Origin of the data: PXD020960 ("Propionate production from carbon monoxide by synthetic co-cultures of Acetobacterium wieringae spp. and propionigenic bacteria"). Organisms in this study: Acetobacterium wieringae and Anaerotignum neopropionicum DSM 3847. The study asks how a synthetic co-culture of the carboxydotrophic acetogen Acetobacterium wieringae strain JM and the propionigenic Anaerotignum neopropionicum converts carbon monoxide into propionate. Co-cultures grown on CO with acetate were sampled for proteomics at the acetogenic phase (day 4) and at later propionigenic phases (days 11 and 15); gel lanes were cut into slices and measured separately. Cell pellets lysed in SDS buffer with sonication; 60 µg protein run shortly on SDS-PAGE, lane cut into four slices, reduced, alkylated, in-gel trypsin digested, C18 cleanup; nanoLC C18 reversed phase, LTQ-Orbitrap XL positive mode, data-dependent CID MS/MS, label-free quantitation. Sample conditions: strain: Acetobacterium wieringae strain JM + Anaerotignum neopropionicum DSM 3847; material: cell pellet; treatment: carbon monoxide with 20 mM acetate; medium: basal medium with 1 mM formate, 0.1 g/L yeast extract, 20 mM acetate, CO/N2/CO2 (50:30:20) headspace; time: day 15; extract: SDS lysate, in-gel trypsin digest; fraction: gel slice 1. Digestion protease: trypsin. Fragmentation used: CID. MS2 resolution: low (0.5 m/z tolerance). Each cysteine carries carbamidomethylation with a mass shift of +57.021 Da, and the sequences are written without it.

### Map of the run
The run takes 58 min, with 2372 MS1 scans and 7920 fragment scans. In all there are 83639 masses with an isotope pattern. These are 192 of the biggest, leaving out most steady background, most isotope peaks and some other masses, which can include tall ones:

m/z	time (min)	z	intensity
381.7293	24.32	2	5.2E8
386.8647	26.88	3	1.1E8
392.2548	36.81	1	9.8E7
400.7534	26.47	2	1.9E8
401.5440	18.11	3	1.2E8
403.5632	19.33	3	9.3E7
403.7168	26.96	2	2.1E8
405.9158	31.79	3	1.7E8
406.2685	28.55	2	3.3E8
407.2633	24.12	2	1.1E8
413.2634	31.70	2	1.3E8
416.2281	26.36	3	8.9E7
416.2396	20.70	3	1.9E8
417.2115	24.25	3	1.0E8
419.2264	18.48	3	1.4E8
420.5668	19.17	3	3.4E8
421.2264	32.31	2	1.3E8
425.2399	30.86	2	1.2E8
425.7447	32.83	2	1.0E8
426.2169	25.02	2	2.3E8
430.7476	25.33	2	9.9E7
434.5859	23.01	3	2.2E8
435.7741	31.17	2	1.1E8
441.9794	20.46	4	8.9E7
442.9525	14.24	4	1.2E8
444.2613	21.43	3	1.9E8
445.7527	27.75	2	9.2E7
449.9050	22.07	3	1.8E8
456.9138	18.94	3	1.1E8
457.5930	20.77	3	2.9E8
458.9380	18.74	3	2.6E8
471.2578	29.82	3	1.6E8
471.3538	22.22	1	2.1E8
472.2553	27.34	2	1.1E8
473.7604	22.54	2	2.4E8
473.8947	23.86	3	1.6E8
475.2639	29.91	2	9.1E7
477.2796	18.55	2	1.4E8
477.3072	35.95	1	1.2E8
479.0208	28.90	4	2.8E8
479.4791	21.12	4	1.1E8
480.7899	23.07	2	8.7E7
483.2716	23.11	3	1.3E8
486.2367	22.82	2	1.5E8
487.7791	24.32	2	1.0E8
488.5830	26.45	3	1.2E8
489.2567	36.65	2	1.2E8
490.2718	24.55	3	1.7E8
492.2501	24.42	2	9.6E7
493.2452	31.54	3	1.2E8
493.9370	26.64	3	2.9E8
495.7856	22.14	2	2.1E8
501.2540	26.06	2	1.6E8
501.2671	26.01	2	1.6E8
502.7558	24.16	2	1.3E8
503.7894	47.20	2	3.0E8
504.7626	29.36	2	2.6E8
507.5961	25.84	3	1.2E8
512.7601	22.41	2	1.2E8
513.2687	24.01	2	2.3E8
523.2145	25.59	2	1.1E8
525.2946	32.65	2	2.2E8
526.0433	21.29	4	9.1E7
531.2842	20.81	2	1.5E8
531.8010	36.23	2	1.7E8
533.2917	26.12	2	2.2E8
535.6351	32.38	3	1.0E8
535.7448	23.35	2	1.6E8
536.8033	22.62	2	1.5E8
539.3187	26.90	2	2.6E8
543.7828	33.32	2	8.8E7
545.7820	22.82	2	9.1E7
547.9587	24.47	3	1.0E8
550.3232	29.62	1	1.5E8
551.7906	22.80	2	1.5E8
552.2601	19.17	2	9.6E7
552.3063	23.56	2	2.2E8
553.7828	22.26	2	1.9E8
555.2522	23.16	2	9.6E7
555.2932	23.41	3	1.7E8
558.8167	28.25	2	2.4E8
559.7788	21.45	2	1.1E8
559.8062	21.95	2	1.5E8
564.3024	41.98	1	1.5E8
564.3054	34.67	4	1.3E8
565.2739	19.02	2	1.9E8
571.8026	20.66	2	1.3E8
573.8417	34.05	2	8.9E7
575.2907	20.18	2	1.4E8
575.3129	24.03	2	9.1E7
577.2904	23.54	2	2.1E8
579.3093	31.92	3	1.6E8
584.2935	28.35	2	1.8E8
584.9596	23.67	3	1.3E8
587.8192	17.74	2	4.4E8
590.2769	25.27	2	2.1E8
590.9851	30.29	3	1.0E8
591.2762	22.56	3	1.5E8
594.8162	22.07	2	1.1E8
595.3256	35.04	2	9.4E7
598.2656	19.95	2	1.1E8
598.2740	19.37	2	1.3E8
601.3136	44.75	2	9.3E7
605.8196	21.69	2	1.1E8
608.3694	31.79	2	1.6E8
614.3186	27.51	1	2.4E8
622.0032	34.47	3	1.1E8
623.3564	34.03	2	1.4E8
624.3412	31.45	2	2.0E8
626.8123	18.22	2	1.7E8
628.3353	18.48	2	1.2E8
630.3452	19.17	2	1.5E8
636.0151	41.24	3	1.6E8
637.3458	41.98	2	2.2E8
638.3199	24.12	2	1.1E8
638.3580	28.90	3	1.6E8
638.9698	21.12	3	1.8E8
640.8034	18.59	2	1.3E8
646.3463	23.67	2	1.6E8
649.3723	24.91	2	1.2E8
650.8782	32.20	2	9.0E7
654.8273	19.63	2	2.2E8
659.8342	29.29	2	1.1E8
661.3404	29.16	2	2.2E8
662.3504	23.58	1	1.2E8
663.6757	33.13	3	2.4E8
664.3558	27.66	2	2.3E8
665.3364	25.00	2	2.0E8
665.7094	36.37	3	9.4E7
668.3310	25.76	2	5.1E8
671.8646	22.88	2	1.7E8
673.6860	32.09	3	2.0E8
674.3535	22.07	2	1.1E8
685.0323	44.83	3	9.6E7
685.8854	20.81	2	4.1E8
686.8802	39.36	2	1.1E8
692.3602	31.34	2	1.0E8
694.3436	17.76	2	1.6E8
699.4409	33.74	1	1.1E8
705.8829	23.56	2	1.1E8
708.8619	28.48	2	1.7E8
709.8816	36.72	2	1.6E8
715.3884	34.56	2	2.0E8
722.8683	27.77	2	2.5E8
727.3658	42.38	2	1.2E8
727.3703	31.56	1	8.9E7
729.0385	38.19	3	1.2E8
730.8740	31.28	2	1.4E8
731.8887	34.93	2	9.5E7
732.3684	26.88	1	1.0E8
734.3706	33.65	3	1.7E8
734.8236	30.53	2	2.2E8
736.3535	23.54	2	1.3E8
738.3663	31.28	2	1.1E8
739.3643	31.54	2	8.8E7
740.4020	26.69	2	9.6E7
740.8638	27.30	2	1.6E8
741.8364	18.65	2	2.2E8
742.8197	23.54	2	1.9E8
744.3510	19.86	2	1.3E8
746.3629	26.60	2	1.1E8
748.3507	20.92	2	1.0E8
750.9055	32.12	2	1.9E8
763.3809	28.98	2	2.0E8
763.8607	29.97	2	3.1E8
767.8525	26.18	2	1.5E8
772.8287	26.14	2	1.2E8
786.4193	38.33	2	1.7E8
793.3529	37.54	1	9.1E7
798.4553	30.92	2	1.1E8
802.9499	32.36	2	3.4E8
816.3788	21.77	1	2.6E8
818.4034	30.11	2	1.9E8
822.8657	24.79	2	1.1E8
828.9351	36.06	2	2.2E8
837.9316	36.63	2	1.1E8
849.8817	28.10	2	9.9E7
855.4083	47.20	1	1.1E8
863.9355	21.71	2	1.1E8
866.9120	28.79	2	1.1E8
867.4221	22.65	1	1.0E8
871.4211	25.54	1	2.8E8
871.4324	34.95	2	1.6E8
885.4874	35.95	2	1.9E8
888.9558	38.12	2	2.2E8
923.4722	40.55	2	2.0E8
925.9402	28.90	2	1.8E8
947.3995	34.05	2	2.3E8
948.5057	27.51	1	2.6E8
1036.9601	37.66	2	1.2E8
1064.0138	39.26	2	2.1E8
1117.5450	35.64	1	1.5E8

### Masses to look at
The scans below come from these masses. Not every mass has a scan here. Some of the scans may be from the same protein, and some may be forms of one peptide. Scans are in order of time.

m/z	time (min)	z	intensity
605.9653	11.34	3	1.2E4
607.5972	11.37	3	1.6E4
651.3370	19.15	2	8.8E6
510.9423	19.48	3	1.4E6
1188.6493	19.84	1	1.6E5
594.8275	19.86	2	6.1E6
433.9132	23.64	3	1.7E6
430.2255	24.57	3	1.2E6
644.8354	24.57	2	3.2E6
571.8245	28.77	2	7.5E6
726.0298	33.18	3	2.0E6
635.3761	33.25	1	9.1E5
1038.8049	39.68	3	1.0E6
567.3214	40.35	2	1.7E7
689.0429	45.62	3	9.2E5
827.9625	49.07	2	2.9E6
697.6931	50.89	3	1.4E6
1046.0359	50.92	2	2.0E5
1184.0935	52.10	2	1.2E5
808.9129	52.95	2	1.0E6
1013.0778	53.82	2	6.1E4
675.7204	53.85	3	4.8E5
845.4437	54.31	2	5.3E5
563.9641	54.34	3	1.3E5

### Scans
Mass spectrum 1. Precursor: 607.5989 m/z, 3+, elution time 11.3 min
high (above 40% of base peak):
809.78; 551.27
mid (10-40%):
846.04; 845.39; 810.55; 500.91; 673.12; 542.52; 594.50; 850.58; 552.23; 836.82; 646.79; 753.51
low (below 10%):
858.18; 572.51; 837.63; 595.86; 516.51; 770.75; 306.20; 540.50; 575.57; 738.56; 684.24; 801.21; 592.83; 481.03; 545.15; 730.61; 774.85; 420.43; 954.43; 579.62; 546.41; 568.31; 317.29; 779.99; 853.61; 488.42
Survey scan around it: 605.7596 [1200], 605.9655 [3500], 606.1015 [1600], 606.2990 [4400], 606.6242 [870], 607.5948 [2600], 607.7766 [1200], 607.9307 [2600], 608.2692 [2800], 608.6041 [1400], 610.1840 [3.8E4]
Putative IDs: not identified

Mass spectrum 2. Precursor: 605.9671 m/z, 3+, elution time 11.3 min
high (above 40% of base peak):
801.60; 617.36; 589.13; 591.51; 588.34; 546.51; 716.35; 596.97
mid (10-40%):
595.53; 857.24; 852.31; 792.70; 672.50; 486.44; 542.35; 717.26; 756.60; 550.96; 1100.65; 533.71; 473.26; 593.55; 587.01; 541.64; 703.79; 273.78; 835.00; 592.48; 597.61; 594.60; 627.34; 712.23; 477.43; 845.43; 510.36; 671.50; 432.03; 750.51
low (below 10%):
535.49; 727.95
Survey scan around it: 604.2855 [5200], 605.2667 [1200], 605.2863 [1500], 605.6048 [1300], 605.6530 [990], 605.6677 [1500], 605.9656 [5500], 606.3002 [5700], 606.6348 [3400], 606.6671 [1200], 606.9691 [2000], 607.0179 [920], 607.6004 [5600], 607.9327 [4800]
Putative IDs:
- LTEEQKQNEVANQER: firm, 99%
From: Chromosome partition protein Smc (smc, A0A136WD93, Anaerotignum neopropionicum)
Interpreted peaks:
m/z 273.78: y4 2+
m/z 432.03: y3
m/z 473.26: b4
m/z 477.43: b8-H2O 2+
m/z 486.44: b8 2+
m/z 535.49: y9-H2O 2+
m/z 546.51: y4
m/z 550.96: b9 2+
m/z 591.51: b10-H2O 2+
m/z 617.36: y5
m/z 672.50: y11 2+
m/z 716.35: y6
m/z 717.26: y6 13C
m/z 727.95: y12-H2O 2+
m/z 801.60: y13 2+
m/z 845.43: y7
m/z 852.31: y14 2+
m/z 857.24: b7
m/z 1100.65: b9

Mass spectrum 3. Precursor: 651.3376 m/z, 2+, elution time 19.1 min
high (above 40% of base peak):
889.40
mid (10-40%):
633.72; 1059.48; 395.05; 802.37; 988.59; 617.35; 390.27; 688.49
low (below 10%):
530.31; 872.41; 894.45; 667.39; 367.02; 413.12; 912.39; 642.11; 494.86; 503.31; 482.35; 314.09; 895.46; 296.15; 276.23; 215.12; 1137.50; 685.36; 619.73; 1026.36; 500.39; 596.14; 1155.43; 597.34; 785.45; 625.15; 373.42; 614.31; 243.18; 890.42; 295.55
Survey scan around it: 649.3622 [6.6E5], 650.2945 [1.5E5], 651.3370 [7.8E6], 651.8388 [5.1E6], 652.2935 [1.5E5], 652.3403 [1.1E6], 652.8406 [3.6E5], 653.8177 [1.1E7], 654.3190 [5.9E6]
Putative IDs:
- EIAVSNANLNEK: firm, 99%
From: Copper amine oxidase-like N-terminal domain-containing protein (CLNEO_22080, A0A136WCP2, Anaerotignum neopropionicum)
Interpreted peaks:
m/z 215.12: a2
m/z 243.18: b2
m/z 276.23: y2
m/z 296.15: b3-H2O
m/z 314.09: b3
m/z 390.27: y3
m/z 395.05: b4-H2O
m/z 413.12: b4
m/z 482.35: b5-H2O
m/z 494.86: y9 2+
m/z 500.39: b5
m/z 503.31: y4
m/z 530.31: y10 2+
m/z 596.14: b6-H2O
m/z 614.31: b6
m/z 617.35: y5
m/z 667.39: b7-H2O
m/z 685.36: b7
m/z 688.49: y6
m/z 802.37: y7
m/z 872.41: y8-NH3
m/z 889.40: y8
m/z 890.42: y8 13C
m/z 894.45: b9-H2O
m/z 912.39: b9
m/z 988.59: y9
m/z 1026.36: b10
m/z 1059.48: y10
m/z 1137.50: b11-H2O
m/z 1155.43: b11

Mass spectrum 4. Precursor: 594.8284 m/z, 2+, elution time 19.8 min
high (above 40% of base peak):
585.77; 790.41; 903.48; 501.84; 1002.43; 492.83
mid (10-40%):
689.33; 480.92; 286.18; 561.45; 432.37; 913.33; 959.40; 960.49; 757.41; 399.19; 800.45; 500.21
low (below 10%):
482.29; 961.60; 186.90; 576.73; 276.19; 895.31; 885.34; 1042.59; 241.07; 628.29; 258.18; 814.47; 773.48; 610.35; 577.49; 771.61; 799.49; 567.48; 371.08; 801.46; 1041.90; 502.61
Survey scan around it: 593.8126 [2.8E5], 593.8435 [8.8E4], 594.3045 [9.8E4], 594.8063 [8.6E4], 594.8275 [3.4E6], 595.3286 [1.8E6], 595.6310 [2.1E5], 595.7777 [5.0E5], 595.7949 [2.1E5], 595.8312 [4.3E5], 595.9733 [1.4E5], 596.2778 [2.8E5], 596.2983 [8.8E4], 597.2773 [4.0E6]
Putative IDs:
- SVVLTQEGVEK: firm, 99%
From: Protein translocase subunit SecA (secA, A0A136WIY4, Anaerotignum neopropionicum)
Interpreted peaks:
m/z 186.90: b2
m/z 276.19: y2
m/z 286.18: b3
m/z 371.08: a4
m/z 399.19: b4
m/z 432.37: y4
m/z 482.29: b5-H2O
m/z 492.83: y9-H2O 2+
m/z 500.21: b5
m/z 501.84: y9 2+
m/z 561.45: y5
m/z 585.77: prec-H2O 2+
m/z 610.35: b6-H2O
m/z 628.29: b6
m/z 689.33: y6
m/z 757.41: b7
m/z 773.48: y7-NH3
m/z 790.41: y7
m/z 814.47: b8
m/z 895.31: b9-H2O
m/z 903.48: y8
m/z 913.33: b9
m/z 1002.43: y9
m/z 1042.59: b10

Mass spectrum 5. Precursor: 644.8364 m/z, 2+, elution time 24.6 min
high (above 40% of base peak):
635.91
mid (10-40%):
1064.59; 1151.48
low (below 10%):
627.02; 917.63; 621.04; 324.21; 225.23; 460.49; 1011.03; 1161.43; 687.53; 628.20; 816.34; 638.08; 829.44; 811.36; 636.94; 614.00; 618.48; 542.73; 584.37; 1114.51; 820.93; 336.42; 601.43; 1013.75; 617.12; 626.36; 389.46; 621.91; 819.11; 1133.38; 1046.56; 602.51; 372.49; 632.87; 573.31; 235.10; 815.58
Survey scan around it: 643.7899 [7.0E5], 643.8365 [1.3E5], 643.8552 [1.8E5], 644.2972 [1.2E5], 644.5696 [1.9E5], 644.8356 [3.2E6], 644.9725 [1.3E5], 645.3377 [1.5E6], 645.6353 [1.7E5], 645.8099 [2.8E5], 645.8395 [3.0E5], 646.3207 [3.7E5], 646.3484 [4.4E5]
Putative IDs:
- HSFTENIALTR: firm, 99%
From: Class II fructose-1,6-bisphosphate aldolase (fba_2, A0A1F2PFC1, Acetobacterium wieringae)
Interpreted peaks:
m/z 225.23: b2
m/z 460.49: y4
m/z 635.91: prec-H2O 2+
m/z 687.53: y6
m/z 811.36: b7-H2O
m/z 816.34: y7
m/z 829.44: b7
m/z 917.63: y8
m/z 1064.59: y9
m/z 1151.48: y10

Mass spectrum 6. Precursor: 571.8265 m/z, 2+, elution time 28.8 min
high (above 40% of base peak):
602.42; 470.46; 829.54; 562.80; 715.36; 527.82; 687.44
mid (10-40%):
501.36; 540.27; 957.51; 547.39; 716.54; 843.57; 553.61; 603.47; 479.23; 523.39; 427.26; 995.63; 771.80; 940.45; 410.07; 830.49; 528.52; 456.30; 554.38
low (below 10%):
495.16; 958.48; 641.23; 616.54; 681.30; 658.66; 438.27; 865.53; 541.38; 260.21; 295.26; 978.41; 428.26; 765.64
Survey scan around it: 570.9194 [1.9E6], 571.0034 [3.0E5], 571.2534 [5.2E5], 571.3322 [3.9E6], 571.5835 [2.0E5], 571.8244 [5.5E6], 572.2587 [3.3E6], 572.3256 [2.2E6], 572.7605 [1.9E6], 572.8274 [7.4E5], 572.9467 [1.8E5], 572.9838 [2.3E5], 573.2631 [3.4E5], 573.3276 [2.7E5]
Putative IDs:
- LGEGVAEIGGLK: fair, 75%
- ALELLVDQNK: speculative, 15%
Different peptides fit this precursor.
From: Protein translocase subunit SecA (secA, A0A136WIY4, Anaerotignum neopropionicum), if the peptide is right
Interpreted peaks, taking the likeliest candidate:
m/z 260.21: y2
m/z 438.27: b5-H2O
m/z 456.30: b5
m/z 562.80: prec-H2O 2+
m/z 616.54: y6
m/z 687.44: y7
m/z 843.57: y9
m/z 865.53: b10-H2O
m/z 978.41: b11-H2O

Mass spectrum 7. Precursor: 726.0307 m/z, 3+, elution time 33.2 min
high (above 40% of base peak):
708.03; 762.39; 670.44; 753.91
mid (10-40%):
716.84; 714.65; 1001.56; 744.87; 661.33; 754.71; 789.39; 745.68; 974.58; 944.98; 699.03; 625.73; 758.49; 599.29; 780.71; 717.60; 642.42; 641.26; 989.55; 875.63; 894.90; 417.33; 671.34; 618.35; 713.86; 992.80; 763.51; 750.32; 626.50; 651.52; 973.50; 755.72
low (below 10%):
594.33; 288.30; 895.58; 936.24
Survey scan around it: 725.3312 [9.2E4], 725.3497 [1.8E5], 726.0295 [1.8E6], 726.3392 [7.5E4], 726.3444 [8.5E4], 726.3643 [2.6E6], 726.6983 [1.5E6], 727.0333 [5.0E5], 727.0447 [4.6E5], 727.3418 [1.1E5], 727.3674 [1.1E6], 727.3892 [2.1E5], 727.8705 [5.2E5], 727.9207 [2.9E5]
Putative IDs:
- KIEDLAPQYENLTDEELR: firm, 99%
From: Protein translocase subunit SecA (secA, A0A136WIY4, Anaerotignum neopropionicum)
Interpreted peaks:
m/z 288.30: y2
m/z 417.33: y3
m/z 594.33: b10 2+
m/z 599.29: b5
m/z 641.26: y10 2+
m/z 642.42: a6 or b11-H2O 2+
m/z 651.52: b11 2+
m/z 661.33: y5
m/z 670.44: b6
m/z 671.34: b6 13C
m/z 699.03: b12-H2O 2+
m/z 708.03: b12 2+
m/z 753.91: y12 2+
m/z 758.49: b13 2+
m/z 762.39: y6
m/z 763.51: y6 13C
m/z 789.39: y13 2+
m/z 875.63: y7
m/z 895.58: b8
m/z 944.98: b16 2+
m/z 989.55: y8
m/z 1001.56: b17 2+

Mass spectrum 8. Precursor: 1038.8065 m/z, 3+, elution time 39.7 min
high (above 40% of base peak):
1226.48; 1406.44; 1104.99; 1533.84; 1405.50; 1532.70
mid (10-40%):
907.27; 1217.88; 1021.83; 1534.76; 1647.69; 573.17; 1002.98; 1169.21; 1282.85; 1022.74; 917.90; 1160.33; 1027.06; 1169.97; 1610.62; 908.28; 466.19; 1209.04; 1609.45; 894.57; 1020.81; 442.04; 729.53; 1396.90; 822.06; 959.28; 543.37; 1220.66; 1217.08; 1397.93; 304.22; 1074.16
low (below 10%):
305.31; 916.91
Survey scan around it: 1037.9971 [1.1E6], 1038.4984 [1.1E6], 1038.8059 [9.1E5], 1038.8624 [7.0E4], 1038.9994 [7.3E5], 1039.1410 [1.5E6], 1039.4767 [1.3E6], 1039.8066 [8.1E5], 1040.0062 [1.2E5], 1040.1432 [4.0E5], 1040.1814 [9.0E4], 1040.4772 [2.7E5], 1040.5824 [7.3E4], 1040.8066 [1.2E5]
Putative IDs: no reliable match

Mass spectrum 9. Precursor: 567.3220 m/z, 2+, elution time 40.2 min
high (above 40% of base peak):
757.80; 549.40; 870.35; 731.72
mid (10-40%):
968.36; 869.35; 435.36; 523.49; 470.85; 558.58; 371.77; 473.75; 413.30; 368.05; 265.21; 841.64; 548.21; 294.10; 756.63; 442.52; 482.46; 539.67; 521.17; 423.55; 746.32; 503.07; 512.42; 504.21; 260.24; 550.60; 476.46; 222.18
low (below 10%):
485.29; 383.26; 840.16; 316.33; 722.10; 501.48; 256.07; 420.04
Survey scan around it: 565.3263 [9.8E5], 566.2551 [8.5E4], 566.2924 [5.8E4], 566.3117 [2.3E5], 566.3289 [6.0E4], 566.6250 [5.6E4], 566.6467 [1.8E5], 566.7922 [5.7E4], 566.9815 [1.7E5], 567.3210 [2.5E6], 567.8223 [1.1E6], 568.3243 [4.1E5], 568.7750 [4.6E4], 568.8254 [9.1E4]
Putative IDs: unknown

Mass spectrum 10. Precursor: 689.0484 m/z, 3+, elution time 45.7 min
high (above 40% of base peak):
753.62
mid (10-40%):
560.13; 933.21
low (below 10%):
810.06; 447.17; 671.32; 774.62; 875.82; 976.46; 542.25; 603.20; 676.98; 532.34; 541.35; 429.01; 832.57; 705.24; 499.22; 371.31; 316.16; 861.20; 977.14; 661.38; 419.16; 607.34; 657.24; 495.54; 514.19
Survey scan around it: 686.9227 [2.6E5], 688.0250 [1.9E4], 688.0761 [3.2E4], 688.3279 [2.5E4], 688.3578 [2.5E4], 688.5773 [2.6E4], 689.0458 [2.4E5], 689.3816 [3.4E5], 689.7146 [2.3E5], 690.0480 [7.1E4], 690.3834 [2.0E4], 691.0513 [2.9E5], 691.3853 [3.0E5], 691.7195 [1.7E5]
Putative IDs:
- ISDMLPGFPLVLHGASSVPK: good, 90%
From: Class II fructose-1,6-bisphosphate aldolase (fba_2, A0A1F2PFC1, Acetobacterium wieringae)
Interpreted peaks:
m/z 429.01: b4-H2O
m/z 447.17: b4
m/z 532.34: a5
m/z 542.25: b5-H2O
m/z 560.13: b5
m/z 603.20: y12 2+
m/z 753.62: y15 2+
m/z 810.06: y16 2+
m/z 875.82: y17 2+
m/z 933.21: y18 2+

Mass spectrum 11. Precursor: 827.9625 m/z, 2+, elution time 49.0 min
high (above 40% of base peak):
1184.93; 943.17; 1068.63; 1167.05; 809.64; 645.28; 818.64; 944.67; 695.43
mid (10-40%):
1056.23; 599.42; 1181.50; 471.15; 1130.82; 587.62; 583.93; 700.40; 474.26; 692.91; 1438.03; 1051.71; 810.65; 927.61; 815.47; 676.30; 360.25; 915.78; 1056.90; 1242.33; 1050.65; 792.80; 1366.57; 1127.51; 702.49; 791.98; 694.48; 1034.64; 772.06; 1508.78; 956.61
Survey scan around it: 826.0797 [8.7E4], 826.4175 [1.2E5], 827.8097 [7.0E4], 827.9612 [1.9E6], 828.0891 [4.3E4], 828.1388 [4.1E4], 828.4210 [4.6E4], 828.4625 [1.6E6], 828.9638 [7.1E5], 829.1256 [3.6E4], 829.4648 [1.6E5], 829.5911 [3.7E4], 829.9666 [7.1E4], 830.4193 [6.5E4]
Putative IDs:
- TGIAQQLNEIINAAAK: firm, 99%
From: Flagellar hook-associated protein 2 (FXB42_08965, A0A5D0WPJ0, Acetobacterium wieringae)
Interpreted peaks:
m/z 360.25: y4
m/z 471.15: b5
m/z 474.26: y5
m/z 583.93: y11-H2O 2+
m/z 587.62: y6
m/z 599.42: b6
m/z 694.48: b7-H2O
m/z 695.43: b7-NH3
m/z 700.40: y7
m/z 818.64: prec-H2O 2+
m/z 943.17: y9
m/z 1050.65: b10-H2O
m/z 1068.63: b10
m/z 1181.50: b11
m/z 1184.93: y11
m/z 1366.57: b13
m/z 1508.78: b15

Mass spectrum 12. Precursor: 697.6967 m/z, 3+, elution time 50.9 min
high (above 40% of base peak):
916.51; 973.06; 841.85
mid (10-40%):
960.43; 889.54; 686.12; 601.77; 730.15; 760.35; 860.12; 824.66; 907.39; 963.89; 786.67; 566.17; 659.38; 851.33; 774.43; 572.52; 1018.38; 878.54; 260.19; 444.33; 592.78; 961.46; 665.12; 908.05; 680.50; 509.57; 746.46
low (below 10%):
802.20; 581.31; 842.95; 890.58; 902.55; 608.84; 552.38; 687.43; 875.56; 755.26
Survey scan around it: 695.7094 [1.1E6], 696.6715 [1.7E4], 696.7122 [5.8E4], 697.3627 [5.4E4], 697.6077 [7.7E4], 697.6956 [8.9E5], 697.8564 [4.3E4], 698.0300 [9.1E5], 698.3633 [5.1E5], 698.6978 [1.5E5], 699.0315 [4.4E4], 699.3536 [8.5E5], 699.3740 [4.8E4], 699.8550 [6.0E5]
Putative IDs:
- SADKTLADTDIADAMQAILK: firm, 99%
From: Phenylalanine--tRNA ligase beta subunit (pheT_1, A0A136WFE0, Anaerotignum neopropionicum)
Interpreted peaks:
m/z 260.19: y2
m/z 444.33: y4
m/z 566.17: b11 2+
m/z 572.52: y5
m/z 592.78: b12-H2O 2+
m/z 601.77: b12 2+
m/z 659.38: b13 2+ or a7
m/z 687.43: b7
m/z 760.35: b15 2+
m/z 774.43: y7
m/z 802.20: b8
m/z 824.66: b16 2+
m/z 860.12: b17 2+
m/z 875.56: a9
m/z 889.54: y8
m/z 890.58: y8 13C
m/z 907.39: b18-H2O 2+
m/z 916.51: b18 2+
m/z 960.43: y9
m/z 961.46: y9 13C
m/z 973.06: b19 2+
m/z 1018.38: b10

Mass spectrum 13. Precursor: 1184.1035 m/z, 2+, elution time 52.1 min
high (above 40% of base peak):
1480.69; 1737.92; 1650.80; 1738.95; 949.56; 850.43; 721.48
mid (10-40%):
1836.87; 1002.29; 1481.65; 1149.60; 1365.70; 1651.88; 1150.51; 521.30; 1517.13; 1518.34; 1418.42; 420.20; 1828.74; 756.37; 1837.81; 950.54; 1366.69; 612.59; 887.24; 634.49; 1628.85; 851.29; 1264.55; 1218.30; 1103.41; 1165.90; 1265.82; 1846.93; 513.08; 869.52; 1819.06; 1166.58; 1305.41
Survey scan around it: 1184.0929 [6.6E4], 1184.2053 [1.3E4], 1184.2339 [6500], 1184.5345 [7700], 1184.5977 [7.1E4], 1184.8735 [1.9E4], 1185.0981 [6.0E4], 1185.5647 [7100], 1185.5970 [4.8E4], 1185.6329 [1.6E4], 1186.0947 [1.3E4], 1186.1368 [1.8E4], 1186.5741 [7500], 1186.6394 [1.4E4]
Putative IDs:
- TGMAGLVSGLDTDSLVESLTSASR: good, 90%
From: Flagellar hook-associated protein 2 (FXB42_08965, A0A5D0WPJ0, Acetobacterium wieringae)
Interpreted peaks:
m/z 420.20: y4
m/z 521.30: y5
m/z 634.49: y6
m/z 721.48: y7
m/z 756.37: b9-H2O
m/z 850.43: y8
m/z 851.29: y8 13C
m/z 869.52: b10-H2O or y17 2+
m/z 949.56: y9
m/z 950.54: y9 13C
m/z 1002.29: b11
m/z 1103.41: b12
m/z 1149.60: y11
m/z 1150.51: y11 13C
m/z 1264.55: y12
m/z 1365.70: y13
m/z 1366.69: y13 13C
m/z 1480.69: y14
m/z 1481.65: y14 13C
m/z 1628.85: b17-H2O
m/z 1650.80: y16
m/z 1651.88: y16 13C
m/z 1737.92: y17
m/z 1738.95: y17 13C
m/z 1836.87: y18
m/z 1837.81: y18 13C
m/z 1846.93: b19

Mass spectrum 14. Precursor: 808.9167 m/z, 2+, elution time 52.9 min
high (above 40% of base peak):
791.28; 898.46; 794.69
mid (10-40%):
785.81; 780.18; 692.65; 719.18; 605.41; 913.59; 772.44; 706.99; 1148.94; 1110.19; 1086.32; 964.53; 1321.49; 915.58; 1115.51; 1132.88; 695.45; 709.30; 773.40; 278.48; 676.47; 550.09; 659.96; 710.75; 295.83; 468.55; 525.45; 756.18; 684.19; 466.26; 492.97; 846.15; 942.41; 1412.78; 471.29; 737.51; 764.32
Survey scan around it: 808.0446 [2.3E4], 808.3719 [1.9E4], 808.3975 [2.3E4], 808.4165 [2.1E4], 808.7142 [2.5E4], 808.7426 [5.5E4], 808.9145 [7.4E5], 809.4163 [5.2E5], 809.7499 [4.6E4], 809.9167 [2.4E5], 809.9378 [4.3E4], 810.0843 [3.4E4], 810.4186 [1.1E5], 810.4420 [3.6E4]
Putative IDs:
- TVSFNGILTSLSTNY: tentative, 55%
- another sequence or form: tentative, 45%
From: Phenylalanine--tRNA ligase beta subunit (pheT_1, A0A136WFE0, Anaerotignum neopropionicum), if the peptide is right
Interpreted peaks:
m/z 295.83: y2
m/z 466.26: y4-H2O
m/z 684.19: y6
m/z 719.18: b7
m/z 898.46: y8
m/z 1115.51: b11-H2O
m/z 1321.49: b13

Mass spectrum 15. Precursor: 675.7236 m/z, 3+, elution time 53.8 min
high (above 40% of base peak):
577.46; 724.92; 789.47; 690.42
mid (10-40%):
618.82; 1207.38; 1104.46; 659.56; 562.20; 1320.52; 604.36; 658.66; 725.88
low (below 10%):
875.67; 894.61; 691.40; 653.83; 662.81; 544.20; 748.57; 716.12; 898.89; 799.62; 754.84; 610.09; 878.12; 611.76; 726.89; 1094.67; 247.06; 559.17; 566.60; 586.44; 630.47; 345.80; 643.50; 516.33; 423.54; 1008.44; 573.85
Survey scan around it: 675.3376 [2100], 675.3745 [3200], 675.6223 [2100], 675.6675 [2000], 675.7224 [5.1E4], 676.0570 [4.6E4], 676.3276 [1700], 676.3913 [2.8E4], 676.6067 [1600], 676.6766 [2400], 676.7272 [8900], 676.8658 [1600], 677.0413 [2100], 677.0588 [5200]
Putative IDs:
- EALKPNLLEDLVLPGFTR: good, 90%
From: 3-isopropylmalate dehydratase small subunit (FXB42_10630, A0A5D0WKC2, Acetobacterium wieringae)
Interpreted peaks:
m/z 345.80: y6 2+
m/z 423.54: y3
m/z 562.20: b10 2+
m/z 573.85: y10 2+
m/z 577.46: y5
m/z 610.09: b11-H2O 2+
m/z 618.82: b11 2+
m/z 630.47: y11 2+
m/z 659.56: b12-H2O 2+
m/z 690.42: y6
m/z 691.40: y6 13C
m/z 716.12: b13-H2O 2+
m/z 724.92: b13 2+
m/z 748.57: b7-H2O
m/z 789.47: y7
m/z 875.67: b16 2+

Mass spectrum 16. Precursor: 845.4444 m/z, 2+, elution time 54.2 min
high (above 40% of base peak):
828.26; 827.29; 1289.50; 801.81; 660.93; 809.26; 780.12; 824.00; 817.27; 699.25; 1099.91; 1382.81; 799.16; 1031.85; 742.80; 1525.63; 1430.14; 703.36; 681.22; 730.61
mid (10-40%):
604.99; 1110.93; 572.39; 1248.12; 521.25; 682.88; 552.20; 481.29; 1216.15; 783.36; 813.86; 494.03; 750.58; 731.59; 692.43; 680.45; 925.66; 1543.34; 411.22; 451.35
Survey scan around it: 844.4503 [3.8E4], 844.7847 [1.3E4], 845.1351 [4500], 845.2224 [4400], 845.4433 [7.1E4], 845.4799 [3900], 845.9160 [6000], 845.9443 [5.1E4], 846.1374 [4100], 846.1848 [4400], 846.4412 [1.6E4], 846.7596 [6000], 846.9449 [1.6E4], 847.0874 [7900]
Putative IDs:
- TLADTDIADAMQAILK: good, 90%
From: Phenylalanine--tRNA ligase beta subunit (pheT_1, A0A136WFE0, Anaerotignum neopropionicum)
Interpreted peaks:
m/z 572.39: y5
m/z 703.36: y6
m/z 730.61: b7
m/z 783.36: b8-H2O
m/z 1289.50: y12

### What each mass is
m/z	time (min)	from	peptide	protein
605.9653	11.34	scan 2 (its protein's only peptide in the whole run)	LTEEQKQNEVANQER	smc (rests on one peptide)
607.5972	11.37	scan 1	unknown	-
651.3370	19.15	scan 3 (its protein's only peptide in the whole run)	EIAVSNANLNEK	Copper amine oxidase-like N-terminal domain-containing protein (A0A136WCP2) (rests on one peptide)
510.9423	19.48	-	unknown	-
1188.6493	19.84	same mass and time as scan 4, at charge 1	SVVLTQEGVEK	secA
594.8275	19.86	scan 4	SVVLTQEGVEK	secA
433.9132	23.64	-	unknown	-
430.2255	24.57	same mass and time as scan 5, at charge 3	HSFTENIALTR	Class II fructose-1,6-bisphosphate aldolase (A0A1F2PFC1)
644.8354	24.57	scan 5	HSFTENIALTR	Class II fructose-1,6-bisphosphate aldolase (A0A1F2PFC1)
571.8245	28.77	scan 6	LGEGVAEIGGLK (uncertain)	secA, if the peptide is right
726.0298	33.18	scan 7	KIEDLAPQYENLTDEELR	secA
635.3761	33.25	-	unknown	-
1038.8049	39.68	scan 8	unknown	-
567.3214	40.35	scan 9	unknown	-
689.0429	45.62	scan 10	ISDMLPGFPLVLHGASSVPK	Class II fructose-1,6-bisphosphate aldolase (A0A1F2PFC1)
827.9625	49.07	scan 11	TGIAQQLNEIINAAAK	Flagellar hook-associated protein 2 (A0A5D0WPJ0)
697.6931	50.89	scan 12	SADKTLADTDIADAMQAILK	Phenylalanine--tRNA ligase beta subunit (A0A136WFE0)
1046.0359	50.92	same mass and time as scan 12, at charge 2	SADKTLADTDIADAMQAILK	Phenylalanine--tRNA ligase beta subunit (A0A136WFE0)
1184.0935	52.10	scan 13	TGMAGLVSGLDTDSLVESLTSASR	Flagellar hook-associated protein 2 (A0A5D0WPJ0)
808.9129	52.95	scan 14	TVSFNGILTSLSTNY (uncertain)	Phenylalanine--tRNA ligase beta subunit (A0A136WFE0), if the peptide is right
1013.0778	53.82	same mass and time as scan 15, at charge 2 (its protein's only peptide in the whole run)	EALKPNLLEDLVLPGFTR	3-isopropylmalate dehydratase small subunit (A0A5D0WKC2) (rests on one peptide)
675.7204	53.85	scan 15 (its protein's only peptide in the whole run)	EALKPNLLEDLVLPGFTR	3-isopropylmalate dehydratase small subunit (A0A5D0WKC2) (rests on one peptide)
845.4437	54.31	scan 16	TLADTDIADAMQAILK	Phenylalanine--tRNA ligase beta subunit (A0A136WFE0)
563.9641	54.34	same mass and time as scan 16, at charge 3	TLADTDIADAMQAILK	Phenylalanine--tRNA ligase beta subunit (A0A136WFE0)

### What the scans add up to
- Scans 4 and 7: 2 peptides of Protein translocase subunit SecA (secA, A0A136WIY4, Anaerotignum neopropionicum). These scans cover residues 25-42 and 280-290 of its 857 residues. Scan 6 may belong here too.
- Scans 5 and 10: 2 peptides of Class II fructose-1,6-bisphosphate aldolase (fba_2, A0A1F2PFC1, Acetobacterium wieringae). These scans cover residues 108-118 and 199-218 of its 309 residues.
- Scans 11 and 13: 2 peptides of Flagellar hook-associated protein 2 (FXB42_08965, A0A5D0WPJ0, Acetobacterium wieringae). These scans cover residues 21-44 and 538-553 of its 634 residues.
- Scans 12 and 16: 2 peptides of Phenylalanine--tRNA ligase beta subunit (pheT_1, A0A136WFE0, Anaerotignum neopropionicum). These scans cover residues 767-786 of its 799 residues. Scan 14 may belong here too.